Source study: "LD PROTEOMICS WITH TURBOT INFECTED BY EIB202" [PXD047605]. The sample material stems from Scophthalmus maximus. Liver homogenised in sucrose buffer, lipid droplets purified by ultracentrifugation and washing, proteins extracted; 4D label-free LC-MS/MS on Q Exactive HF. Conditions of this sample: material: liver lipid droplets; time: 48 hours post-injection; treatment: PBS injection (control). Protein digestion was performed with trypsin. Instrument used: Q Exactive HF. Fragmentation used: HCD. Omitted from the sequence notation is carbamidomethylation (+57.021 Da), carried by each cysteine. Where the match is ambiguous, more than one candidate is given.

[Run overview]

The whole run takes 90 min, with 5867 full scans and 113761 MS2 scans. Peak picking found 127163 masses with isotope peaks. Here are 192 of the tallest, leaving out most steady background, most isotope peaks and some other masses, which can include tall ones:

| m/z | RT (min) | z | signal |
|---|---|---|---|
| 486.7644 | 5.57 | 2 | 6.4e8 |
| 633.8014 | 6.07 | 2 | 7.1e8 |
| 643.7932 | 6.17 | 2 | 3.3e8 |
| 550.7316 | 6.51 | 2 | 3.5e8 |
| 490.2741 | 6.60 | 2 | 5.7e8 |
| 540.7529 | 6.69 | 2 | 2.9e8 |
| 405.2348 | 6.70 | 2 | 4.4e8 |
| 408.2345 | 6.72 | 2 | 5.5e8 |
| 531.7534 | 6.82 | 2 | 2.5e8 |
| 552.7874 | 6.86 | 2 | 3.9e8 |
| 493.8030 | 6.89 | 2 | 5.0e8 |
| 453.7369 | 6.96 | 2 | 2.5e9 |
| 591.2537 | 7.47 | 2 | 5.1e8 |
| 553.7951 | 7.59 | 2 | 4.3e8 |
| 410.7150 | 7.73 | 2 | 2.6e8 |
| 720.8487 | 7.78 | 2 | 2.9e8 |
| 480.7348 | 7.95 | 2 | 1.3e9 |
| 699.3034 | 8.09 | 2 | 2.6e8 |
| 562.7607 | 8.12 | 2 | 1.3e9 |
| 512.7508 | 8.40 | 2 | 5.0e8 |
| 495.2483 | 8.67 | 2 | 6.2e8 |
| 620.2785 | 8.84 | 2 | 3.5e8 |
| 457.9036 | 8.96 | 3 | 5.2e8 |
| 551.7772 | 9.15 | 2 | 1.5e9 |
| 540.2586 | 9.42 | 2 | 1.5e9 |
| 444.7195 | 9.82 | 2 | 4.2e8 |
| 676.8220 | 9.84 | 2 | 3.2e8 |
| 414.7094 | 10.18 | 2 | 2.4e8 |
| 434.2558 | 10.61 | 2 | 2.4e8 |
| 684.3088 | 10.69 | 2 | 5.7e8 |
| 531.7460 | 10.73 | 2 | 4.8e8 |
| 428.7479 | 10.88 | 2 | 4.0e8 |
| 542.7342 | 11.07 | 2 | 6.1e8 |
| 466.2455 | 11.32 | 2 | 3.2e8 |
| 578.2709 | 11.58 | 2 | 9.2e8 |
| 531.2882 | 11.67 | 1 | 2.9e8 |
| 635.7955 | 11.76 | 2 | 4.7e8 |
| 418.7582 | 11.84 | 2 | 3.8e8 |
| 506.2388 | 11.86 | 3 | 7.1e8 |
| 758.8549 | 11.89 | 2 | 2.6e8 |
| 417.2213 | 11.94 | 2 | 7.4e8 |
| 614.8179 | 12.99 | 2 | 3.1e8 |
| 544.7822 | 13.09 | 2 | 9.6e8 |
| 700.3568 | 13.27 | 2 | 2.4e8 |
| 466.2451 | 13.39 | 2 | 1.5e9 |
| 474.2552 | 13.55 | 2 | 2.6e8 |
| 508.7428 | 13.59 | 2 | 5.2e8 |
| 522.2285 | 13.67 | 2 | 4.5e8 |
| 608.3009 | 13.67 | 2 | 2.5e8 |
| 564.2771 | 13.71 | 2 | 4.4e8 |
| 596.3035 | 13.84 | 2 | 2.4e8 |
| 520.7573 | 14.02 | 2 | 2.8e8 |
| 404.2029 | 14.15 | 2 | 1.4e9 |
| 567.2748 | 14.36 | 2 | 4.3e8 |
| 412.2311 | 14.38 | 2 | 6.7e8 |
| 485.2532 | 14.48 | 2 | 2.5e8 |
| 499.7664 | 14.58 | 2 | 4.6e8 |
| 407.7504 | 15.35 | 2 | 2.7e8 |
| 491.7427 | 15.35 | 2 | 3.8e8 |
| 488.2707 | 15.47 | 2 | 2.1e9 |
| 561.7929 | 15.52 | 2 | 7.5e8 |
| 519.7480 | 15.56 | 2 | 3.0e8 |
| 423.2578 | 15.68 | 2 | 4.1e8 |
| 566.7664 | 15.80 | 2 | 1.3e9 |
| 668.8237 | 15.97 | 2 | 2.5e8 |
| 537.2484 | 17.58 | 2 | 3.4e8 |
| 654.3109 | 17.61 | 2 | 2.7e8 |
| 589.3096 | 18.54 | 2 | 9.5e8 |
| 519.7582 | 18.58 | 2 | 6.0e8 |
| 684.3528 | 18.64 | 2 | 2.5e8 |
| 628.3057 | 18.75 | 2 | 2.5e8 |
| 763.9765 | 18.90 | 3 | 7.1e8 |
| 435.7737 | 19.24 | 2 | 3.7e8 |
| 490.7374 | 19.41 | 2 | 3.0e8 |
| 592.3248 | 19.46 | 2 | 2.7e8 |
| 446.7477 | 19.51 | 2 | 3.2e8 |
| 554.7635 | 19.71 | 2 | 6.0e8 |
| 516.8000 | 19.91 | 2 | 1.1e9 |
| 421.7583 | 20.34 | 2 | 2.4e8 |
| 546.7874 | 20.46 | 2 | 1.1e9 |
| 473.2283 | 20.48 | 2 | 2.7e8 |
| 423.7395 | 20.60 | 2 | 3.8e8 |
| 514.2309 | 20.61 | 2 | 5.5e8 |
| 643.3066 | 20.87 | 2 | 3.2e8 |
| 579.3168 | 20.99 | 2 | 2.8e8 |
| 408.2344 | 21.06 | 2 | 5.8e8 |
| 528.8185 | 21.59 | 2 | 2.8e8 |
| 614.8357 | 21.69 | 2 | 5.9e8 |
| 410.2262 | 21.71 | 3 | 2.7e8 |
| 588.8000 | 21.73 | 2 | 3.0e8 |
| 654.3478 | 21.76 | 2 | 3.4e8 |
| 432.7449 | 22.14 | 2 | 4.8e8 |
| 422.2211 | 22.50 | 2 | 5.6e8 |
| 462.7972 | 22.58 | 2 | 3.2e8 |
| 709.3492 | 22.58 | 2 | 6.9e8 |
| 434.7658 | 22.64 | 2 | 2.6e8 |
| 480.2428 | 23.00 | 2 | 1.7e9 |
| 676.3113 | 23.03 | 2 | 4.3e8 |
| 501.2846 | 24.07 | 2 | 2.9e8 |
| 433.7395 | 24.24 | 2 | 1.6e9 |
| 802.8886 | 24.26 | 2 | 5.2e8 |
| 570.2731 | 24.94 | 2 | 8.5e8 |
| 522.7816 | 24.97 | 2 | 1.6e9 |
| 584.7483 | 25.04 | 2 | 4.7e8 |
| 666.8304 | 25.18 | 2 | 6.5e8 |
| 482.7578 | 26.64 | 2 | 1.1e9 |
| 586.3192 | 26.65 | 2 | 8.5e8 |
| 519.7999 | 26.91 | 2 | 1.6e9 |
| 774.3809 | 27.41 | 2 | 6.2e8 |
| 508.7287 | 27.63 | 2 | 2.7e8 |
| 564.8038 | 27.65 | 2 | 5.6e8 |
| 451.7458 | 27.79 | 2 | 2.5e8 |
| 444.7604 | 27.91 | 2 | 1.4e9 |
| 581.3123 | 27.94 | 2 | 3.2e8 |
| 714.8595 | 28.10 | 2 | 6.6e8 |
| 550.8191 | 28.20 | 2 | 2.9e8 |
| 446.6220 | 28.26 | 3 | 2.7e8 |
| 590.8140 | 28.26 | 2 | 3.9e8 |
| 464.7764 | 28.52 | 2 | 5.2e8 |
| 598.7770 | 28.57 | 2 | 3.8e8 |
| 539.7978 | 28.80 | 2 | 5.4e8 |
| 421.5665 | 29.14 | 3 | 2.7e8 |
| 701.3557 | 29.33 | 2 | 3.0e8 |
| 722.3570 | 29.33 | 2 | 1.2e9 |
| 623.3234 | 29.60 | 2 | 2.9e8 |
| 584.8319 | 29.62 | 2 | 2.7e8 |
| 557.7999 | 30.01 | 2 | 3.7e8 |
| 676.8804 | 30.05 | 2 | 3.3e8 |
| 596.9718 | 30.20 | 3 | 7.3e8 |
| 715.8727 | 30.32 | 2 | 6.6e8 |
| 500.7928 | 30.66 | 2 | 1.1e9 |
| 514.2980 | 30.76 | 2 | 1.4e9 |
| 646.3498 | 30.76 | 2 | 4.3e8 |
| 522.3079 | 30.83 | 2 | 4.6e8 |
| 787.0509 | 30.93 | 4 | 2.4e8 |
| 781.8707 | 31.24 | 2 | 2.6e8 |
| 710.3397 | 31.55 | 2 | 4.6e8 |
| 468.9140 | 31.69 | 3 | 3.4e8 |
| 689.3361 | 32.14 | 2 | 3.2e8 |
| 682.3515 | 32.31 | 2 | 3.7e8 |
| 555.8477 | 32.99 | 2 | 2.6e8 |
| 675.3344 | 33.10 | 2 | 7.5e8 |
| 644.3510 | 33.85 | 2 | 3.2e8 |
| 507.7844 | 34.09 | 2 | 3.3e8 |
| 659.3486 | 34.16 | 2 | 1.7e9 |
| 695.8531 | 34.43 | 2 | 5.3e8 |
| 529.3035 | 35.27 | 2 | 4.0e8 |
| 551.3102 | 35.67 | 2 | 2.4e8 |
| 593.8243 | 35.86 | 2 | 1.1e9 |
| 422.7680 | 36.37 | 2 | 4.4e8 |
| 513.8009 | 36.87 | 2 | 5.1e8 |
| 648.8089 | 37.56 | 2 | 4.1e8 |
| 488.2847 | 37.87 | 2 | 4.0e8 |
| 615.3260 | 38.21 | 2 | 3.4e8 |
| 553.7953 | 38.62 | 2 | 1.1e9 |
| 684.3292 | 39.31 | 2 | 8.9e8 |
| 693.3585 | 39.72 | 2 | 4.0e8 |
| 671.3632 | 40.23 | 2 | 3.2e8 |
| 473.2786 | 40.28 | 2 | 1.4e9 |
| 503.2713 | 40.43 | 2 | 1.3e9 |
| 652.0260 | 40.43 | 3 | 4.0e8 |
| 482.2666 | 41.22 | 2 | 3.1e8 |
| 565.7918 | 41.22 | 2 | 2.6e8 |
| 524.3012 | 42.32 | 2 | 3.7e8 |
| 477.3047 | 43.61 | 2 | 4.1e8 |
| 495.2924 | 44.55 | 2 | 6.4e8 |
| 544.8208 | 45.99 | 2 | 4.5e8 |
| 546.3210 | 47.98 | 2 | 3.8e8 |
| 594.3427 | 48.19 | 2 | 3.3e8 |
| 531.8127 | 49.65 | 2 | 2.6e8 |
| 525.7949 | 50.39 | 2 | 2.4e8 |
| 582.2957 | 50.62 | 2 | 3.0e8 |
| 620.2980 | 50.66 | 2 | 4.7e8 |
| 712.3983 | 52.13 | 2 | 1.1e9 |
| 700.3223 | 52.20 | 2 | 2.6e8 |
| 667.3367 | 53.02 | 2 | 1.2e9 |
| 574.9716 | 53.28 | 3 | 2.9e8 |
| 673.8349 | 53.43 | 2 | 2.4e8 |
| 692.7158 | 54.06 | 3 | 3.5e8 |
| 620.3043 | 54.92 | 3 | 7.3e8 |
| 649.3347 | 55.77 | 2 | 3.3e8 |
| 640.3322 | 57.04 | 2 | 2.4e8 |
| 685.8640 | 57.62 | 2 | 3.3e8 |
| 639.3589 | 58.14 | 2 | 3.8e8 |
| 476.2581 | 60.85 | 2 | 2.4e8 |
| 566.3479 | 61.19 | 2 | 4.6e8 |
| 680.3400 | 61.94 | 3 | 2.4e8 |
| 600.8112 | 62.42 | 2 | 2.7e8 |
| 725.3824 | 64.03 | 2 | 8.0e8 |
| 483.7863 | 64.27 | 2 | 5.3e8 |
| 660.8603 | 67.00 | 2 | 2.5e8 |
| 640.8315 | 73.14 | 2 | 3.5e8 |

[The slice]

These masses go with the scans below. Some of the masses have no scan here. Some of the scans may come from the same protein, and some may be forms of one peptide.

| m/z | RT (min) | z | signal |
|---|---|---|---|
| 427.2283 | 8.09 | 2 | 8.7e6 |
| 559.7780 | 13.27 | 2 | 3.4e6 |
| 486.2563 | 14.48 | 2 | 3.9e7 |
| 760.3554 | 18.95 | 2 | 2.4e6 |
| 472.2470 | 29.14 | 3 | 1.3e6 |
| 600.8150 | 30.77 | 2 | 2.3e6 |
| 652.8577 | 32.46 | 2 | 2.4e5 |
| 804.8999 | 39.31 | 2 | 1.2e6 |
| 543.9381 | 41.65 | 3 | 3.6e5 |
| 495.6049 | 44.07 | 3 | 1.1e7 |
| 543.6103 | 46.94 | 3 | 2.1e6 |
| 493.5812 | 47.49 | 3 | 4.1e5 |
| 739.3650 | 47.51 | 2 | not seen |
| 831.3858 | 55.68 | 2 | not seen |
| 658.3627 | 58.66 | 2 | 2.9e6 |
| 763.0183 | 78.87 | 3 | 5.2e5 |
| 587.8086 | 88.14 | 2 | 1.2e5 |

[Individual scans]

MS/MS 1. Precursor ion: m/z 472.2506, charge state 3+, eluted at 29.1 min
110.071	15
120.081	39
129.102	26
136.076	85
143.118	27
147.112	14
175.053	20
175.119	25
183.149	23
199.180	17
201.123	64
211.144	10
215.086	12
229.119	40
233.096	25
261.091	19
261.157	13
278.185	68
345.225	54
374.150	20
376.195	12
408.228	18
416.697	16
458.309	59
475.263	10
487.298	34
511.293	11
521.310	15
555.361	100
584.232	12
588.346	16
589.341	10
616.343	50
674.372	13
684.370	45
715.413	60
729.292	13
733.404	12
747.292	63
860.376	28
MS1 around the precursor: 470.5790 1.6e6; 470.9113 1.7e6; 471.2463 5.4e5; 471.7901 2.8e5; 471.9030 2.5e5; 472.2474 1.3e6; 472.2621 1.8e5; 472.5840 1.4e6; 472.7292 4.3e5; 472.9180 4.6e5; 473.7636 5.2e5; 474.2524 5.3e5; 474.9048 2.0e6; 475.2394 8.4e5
Candidate sequences:
1. YTEHTDIPLGIR, 0.99
Source protein: Nuclear protein localization protein 4 homolog (SMAX5B_020637, A0A2U9CQP5)
Marked peaks: y1 175.119, y3 345.225, y4 458.309, y5 555.361, y5++ 278.185, y9++ 511.293, b6 747.292, b6++ 374.150, b7 860.376, int IP-CO 183.149, int DI-CO 201.123, int IP 211.144, int DI 229.119, imm(H) 110.071, imm(Y) 136.076

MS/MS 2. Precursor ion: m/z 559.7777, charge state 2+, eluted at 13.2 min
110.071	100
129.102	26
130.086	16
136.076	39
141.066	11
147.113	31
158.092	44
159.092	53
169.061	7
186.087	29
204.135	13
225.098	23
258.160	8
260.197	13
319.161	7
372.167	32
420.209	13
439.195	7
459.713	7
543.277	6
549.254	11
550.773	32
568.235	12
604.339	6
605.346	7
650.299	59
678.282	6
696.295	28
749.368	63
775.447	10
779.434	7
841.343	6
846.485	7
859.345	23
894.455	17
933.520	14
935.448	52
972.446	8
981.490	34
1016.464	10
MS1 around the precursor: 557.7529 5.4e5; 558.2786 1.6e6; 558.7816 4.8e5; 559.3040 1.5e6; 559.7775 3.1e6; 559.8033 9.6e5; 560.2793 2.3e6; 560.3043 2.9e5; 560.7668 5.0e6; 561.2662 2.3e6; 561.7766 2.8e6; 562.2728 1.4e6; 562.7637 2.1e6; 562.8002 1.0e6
Candidate sequences:
1. HSDVEQYLK, 0.99
Source protein: Exocyst complex component 5 (EXOC5, A0A8D3D3J0)
Marked peaks: y1 147.113, y2 260.197, y6 779.434, y7 894.455, y8 981.490, b2 225.098, b4 439.195, b5 568.235, b6 696.295, b8 972.446, y1-H2O 129.102, y1-NH3 130.086, b6-H2O 678.282, b7-H2O 841.343, precursor-H2O++ 550.773, imm(H) 110.071, imm(Y) 136.076
Another precursor seems to contribute: NAWVTETDGK, 2+, precursor 560.77. Ions: b2 186.087, y2 204.135, y3 319.161, b3 372.167, y4 420.209, y5 549.254, y6 650.299, y7 749.368, y8 935.448

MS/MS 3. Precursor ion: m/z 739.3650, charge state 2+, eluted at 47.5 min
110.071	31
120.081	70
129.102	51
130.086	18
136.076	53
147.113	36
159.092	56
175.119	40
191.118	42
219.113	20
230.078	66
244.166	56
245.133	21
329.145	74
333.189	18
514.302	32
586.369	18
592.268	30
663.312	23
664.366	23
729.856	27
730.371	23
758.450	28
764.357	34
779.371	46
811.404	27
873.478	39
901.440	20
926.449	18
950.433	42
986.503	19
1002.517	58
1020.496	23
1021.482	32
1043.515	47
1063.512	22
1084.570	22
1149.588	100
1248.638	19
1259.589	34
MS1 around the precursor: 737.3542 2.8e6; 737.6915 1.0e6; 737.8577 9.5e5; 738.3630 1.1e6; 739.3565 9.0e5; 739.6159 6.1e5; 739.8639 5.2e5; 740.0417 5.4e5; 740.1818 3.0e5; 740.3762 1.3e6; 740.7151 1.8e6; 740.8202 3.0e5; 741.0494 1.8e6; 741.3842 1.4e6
Candidate sequences:
1. NDVFEDTAGLIQR, 0.99
Source protein: Exocyst complex component 5 (EXOC5, A0A8D3D3J0)
Marked peaks: y1 175.119, y5 586.369, y7 758.450, y8 873.478, y9 1002.517, y10 1149.588, b2 230.078, b3 329.145, imm(F) 120.081

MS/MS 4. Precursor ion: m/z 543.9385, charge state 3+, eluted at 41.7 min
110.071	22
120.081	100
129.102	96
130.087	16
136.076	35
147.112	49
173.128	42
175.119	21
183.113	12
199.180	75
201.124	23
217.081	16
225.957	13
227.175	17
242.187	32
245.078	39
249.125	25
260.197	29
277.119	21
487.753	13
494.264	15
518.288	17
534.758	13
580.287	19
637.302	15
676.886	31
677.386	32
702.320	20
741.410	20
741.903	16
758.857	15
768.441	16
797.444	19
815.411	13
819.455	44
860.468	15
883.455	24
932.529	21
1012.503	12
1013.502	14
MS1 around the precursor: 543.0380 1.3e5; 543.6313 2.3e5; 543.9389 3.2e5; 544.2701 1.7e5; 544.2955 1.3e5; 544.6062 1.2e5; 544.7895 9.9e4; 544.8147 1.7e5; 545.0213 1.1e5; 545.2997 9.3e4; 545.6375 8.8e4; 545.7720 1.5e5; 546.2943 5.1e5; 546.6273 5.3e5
Candidate sequences:
1. LLDEFEN(deam)HIEELK, 0.95
Source protein: Exocyst complex component 5 (EXOC5, A0A8D3D3J0)
Marked peaks: y1 147.112, y2 260.197, y4 518.288, y7 883.455, y8 1012.503, y9++ 580.287, y11++ 702.320, y12++ 758.857, b2 227.175, y1-H2O 129.102, y1-NH3 130.087, y2-H2O 242.187, a2 199.180, precursor++ 815.411, imm(H) 110.071, imm(F) 120.081, y8 iso1 1013.502

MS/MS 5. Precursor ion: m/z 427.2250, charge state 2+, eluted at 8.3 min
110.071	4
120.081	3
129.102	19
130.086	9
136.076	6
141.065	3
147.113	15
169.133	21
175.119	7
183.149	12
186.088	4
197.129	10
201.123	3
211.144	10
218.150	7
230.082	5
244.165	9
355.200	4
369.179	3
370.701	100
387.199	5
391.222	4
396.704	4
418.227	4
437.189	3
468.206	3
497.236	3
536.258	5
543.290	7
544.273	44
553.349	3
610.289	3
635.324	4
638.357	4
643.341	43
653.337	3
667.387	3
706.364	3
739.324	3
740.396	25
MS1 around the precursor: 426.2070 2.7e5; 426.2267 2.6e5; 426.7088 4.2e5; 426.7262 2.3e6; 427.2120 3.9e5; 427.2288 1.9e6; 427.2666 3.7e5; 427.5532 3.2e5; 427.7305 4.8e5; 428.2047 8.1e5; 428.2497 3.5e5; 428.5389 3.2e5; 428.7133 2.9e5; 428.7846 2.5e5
Candidate sequences:
1. TNFAVSSK, 0.40
Source protein: Transducin beta like 3 (TBL3, A0A8D3BZE3), if the peptide is right
Marked peaks: y1 147.113, y6 638.357, y1-H2O 129.102, y1-NH3 130.086, precursor-H2O++ 418.227, imm(F) 120.081

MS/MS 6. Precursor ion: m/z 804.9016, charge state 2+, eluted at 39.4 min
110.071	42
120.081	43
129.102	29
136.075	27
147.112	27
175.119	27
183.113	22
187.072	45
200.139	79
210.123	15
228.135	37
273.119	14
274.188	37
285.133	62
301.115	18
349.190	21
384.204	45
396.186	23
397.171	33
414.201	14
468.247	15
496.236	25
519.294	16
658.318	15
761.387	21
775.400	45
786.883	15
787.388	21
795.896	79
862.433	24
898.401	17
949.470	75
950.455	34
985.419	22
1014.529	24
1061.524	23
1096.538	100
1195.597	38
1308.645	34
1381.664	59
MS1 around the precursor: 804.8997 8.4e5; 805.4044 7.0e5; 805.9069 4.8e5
Candidate sequences:
1. QVGEVFSSPETVMAK, 0.99
Source protein: Exocyst complex component 5 (EXOC5, A0A8D3D3J0)
Marked peaks: y1 147.112, y3 349.190, y7 775.400, y8 862.433, y9 949.470, y10 1096.538, y11 1195.597, y13 1381.664, b2 228.135, b4 414.201, y1-H2O 129.102, b2-H2O 210.123, b4-H2O 396.186, b4-NH3 397.171, b5-NH3 496.236, a2 200.139, precursor-H2O++ 795.896, int GE 187.072, imm(F) 120.081

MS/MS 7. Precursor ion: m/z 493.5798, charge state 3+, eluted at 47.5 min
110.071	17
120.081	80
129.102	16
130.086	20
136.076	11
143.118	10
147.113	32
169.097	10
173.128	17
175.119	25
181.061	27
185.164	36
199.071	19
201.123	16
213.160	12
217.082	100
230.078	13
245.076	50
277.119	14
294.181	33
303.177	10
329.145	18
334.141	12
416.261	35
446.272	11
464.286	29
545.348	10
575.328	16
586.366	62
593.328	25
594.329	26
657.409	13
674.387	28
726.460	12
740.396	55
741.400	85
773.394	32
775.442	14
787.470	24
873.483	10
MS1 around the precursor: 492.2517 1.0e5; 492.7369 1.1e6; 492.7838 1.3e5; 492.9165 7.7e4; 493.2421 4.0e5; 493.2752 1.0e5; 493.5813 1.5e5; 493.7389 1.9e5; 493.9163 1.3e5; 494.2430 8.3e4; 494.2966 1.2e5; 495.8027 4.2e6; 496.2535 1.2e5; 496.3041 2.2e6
Candidate sequences:
1. NDVFEDTAGLIQR isolated at M+1, 0.99
Source protein: Exocyst complex component 5 (EXOC5, A0A8D3D3J0)
Marked peaks: y1 175.119, y2 303.177, y3 416.261, y5 586.366, y6 657.409, y8 873.483, b2 230.078, b3 329.145, imm(F) 120.081

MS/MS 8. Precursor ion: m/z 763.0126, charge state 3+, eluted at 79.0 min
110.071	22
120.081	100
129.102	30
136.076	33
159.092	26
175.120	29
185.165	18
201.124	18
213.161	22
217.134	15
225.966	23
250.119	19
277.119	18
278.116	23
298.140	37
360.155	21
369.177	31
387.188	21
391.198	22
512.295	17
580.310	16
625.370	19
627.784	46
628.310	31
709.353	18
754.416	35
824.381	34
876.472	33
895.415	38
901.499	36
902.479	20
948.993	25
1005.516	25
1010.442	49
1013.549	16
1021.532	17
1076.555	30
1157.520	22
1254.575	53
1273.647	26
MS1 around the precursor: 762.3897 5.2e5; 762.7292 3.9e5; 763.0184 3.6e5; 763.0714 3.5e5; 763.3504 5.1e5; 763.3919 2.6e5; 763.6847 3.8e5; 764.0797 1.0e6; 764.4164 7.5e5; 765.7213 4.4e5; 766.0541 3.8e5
Candidate sequences:
1. (ac)-ATTAQLFEEPFDADEYIER, 0.90
Source protein: Exocyst complex component 5 (EXOC5, A0A8D3D3J0)
Marked peaks: y1 175.120, y4 580.310, y5 709.353, y6 824.381, y7 895.415, y8 1010.442, y9 1157.520, y10 1254.575, y10++ 627.784, b4 387.188, b3-H2O 298.140, b4-H2O 369.177, int FE 277.119, int PFD 360.155, imm(F) 120.081, imm(Y) 136.076

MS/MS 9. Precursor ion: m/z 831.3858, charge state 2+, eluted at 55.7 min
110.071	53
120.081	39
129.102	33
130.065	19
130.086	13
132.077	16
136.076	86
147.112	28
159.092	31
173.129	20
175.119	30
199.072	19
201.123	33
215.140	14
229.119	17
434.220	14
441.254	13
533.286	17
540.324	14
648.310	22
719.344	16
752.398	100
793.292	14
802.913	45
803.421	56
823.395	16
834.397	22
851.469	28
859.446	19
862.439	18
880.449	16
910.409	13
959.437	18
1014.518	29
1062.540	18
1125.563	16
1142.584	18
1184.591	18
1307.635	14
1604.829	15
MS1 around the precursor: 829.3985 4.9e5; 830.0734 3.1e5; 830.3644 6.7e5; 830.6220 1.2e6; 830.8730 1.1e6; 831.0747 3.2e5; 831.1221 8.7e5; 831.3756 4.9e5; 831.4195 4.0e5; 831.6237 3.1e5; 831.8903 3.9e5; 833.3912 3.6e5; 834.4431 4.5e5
Candidate sequences:
1. ESSSEQYVPDVFFK, 0.99
Source protein: Nuclear protein localization protein 4 homolog (SMAX5B_020637, A0A2U9CQP5)
Marked peaks: y1 147.112, y3 441.254, y4 540.324, y6 752.398, y7 851.469, y8 1014.518, y9 1142.584, y1-H2O 129.102, y1-NH3 130.086, y9-NH3 1125.563, b2-H2O 199.072, b7-H2O 793.292, imm(F) 120.081, imm(Y) 136.076

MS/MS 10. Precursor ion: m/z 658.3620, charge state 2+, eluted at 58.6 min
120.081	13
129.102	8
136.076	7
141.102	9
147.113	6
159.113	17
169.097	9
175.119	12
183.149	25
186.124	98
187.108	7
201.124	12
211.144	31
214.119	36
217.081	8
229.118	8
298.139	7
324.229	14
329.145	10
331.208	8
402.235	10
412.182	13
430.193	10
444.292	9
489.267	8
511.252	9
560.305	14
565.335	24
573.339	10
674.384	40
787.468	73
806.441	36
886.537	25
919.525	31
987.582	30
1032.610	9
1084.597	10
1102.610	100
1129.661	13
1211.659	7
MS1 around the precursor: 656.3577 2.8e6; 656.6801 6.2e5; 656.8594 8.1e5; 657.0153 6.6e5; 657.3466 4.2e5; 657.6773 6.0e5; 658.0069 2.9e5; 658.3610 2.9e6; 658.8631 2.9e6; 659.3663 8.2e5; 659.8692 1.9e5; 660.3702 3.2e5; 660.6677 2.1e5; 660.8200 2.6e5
Candidate sequences:
1. NVDTVLTELGVR, 0.99
Source protein: Exocyst complex component 5 (EXOC5, A0A8D3D3J0)
Marked peaks: y1 175.119, y3 331.208, y4 444.292, y5 573.339, y6 674.384, y7 787.468, y8 886.537, y9 987.582, y10 1102.610, b2 214.119, b3 329.145, b4 430.193, y10-H2O 1084.597, b4-H2O 412.182, b5-H2O 511.252, a2 186.124, int TV 201.124, int DT 217.081
Another precursor seems to contribute: SVPLLFVASPSAK, 2+, precursor 658.39. Ions: y1 147.113, b2 187.108, y4 402.235, y5 489.267, y6 560.305, y8 806.441, y9 919.525, y10 1032.610, y11 1129.661

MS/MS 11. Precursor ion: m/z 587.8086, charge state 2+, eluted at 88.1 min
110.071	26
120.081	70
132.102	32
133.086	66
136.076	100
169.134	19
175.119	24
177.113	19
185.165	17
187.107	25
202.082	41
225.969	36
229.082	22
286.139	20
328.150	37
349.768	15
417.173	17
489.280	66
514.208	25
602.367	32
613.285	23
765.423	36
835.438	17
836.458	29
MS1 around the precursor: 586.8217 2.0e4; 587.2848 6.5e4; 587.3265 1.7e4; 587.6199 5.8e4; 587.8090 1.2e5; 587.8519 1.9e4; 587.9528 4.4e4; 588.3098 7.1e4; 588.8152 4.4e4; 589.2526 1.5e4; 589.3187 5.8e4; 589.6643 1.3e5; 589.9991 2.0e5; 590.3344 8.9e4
Candidate sequences: unknown

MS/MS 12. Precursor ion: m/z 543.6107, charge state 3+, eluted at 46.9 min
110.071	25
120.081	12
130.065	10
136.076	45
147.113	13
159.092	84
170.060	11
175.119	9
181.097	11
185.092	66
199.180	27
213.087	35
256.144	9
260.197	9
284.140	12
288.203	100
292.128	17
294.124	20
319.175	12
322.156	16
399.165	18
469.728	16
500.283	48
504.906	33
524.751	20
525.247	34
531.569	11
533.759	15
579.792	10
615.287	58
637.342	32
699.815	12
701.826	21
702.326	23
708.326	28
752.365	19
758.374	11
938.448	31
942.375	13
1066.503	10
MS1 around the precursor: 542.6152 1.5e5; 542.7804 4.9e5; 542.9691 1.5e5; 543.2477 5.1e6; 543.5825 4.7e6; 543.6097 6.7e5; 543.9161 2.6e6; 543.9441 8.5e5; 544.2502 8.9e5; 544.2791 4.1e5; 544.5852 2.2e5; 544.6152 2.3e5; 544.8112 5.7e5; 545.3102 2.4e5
Compared with scan 4, the neutral mass is about 0.98 Da lighter. Shared peaks include that scan's y1 and y2. Shifted by that mass, divided by the ion's charge: scan 4's y9++ to 579.792, y11++ to 701.826, y12++ to 758.374.
Candidate sequences:
1. LLDEFENHIEELK, 0.90
Source protein: Exocyst complex component 5 (EXOC5, A0A8D3D3J0)
Marked peaks: y1 147.113, y2 260.197, y9++ 579.792, y11++ 701.826, y12++ 758.374, a2 199.180, imm(H) 110.071, imm(F) 120.081, y11++ iso1 702.326
Another precursor seems to contribute: DPWYQWDHPDLR, 3+, precursor 543.25. Ions: y1 175.119, b2 213.087, y2 288.203, b3 399.165, y4 500.283, y5 637.342, y6 752.365, y7 938.448, y8 1066.503

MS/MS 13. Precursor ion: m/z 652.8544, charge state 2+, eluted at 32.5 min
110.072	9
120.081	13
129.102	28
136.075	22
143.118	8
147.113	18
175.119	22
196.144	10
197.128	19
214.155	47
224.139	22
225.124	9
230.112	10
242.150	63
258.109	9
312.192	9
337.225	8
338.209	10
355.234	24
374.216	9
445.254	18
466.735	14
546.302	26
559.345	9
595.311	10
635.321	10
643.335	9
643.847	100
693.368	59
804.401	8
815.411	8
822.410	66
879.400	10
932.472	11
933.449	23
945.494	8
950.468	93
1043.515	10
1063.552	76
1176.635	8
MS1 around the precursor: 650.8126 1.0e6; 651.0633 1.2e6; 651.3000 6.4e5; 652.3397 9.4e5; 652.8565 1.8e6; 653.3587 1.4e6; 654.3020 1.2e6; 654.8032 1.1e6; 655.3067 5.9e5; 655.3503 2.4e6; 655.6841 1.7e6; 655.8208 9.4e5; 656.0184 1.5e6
Candidate sequences:
1. QLIQEFTAAQR, 0.99
Source protein: Exocyst complex component 5 (EXOC5, A0A8D3D3J0)
Marked peaks: y1 175.119, y3 374.216, y4 445.254, y5 546.302, y6 693.368, y7 822.410, y8 950.468, y9 1063.552, y10 1176.635, b2 242.150, b3 355.234, y7-H2O 804.401, y8-NH3 933.449, y8-H2O++ 466.735, b2-H2O 224.139, b2-NH3 225.124, b3-H2O 337.225, b3-NH3 338.209, b5-NH3 595.311, a2 214.155, precursor-H2O++ 643.847, int QE-CO 230.112, int QE 258.109, imm(F) 120.081

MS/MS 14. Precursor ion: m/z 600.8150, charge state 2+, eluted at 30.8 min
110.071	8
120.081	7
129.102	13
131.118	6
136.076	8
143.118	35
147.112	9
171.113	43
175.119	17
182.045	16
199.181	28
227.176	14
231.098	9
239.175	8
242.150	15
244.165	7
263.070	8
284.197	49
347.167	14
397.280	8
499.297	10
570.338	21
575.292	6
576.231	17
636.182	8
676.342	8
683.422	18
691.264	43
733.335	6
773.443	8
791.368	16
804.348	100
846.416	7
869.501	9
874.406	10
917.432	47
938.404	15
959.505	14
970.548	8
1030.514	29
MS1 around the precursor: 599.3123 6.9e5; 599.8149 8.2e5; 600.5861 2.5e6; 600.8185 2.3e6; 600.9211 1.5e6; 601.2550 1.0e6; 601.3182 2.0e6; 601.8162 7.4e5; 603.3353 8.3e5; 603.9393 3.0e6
Candidate sequences:
1. AVLILDNDGDR, 0.99
Source protein: Coatomer subunit zeta (F2P81_011572, A0A6A4SWL4)
Marked peaks: y1 175.119, y3 347.167, y5 576.231, y6 691.264, y7 804.348, y8 917.432, y9 1030.514, b2 171.113, b3 284.197, b4 397.280, a2 143.118, int LI-CO 199.181, int LI 227.176
Another precursor seems to contribute: DM(ox)EEDIIM(ox)DTSGHFK, 3+, precursor 600.59. Ions: y1 147.112, b2 263.070, y5 575.292, b5 636.182, y6 676.342, y7 791.368, y8 938.404

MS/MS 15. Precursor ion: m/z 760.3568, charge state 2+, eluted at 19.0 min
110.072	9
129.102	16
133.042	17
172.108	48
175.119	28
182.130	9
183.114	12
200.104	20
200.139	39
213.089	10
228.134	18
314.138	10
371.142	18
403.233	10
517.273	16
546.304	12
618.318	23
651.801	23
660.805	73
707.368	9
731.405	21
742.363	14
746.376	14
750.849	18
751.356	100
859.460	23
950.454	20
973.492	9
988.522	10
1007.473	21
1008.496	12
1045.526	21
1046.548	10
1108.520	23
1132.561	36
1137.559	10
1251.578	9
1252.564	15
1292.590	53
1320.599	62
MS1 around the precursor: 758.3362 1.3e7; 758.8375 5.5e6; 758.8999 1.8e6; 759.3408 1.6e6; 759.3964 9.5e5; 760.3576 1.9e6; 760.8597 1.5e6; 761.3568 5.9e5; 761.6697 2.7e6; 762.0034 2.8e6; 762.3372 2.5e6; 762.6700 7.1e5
Candidate sequences:
1. QVCSGEQLTNLDR, 0.90
Source protein: Exocyst complex component 5 (EXOC5, A0A8D3D3J0)
Marked peaks: y1 175.119, y3 403.233, y4 517.273, y5 618.318, y6 731.405, y7 859.460, y9 1045.526, y10 1132.561, y11 1292.590, b2 228.134, b3-NH3 371.142, a2 200.139, precursor-H2O++ 751.356, imm(C(cam)) 133.042

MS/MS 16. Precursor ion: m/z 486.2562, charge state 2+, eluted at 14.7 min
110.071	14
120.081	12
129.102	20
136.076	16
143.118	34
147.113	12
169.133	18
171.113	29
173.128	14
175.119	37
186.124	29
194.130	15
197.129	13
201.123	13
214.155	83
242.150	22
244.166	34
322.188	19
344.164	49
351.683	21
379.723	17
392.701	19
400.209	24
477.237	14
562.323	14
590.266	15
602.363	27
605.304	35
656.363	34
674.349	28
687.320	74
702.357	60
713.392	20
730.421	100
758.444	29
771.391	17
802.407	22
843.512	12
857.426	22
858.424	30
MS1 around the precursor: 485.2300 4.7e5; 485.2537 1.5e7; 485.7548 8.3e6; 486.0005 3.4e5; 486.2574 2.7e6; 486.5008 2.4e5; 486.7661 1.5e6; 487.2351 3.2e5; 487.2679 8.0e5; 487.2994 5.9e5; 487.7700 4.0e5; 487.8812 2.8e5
Candidate sequences:
1. LSDPSDLPK, 0.90
Source protein: Exocyst complex component 5 (EXOC5, A0A8D3D3J0)
Marked peaks: y1 147.113, y2 244.166, y6 656.363, y7 771.391, y8 858.424, b2 201.123, y1-H2O 129.102, a2 173.128

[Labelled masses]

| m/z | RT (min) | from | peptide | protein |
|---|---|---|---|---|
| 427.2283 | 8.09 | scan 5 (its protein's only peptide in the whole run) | TNFAVSSK (only a guess) | TBL3, if the peptide is right (rests on one peptide) |
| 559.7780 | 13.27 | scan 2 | HSDVEQYLK | EXOC5 |
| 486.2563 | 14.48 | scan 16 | LSDPSDLPK | EXOC5 |
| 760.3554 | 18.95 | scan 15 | QVCSGEQLTNLDR | EXOC5 |
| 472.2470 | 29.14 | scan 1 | YTEHTDIPLGIR | Nuclear protein localization protein 4 homolog (A0A2U9CQP5) |
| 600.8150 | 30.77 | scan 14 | AVLILDNDGDR | Coatomer subunit zeta (A0A6A4SWL4) |
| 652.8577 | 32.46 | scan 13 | QLIQEFTAAQR | EXOC5 |
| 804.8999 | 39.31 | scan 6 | QVGEVFSSPETVMAK | EXOC5 |
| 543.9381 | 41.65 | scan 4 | LLDEFEN(deam)HIEELK | EXOC5 |
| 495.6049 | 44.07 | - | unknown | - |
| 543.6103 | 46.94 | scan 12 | LLDEFENHIEELK | EXOC5 |
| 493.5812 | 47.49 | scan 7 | NDVFEDTAGLIQR isolated at M+1 | EXOC5 |
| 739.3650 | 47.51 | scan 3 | NDVFEDTAGLIQR | EXOC5 |
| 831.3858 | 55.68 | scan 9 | ESSSEQYVPDVFFK | Nuclear protein localization protein 4 homolog (A0A2U9CQP5) |
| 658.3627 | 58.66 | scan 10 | NVDTVLTELGVR | EXOC5 |
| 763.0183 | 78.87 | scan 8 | (ac)-ATTAQLFEEPFDADEYIER | EXOC5 |
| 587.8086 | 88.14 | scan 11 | unknown | - |

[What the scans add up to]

- Scans 1 and 9: 2 peptides of Nuclear protein localization protein 4 homolog (SMAX5B_020637, A0A2U9CQP5). These scans cover residues 276-287 and 434-447 of its 776 residues.
- Scans 2, 3, 4, 6, 7, 8, 10, 12, 13, 15 and 16: 9 peptides of Exocyst complex component 5 (EXOC5, A0A8D3D3J0). These scans cover residues 2-20, 42-54, 195-205, 244-256, 260-274, 297-305, 433-441, 624-635 and 699-711 of its 734 residues.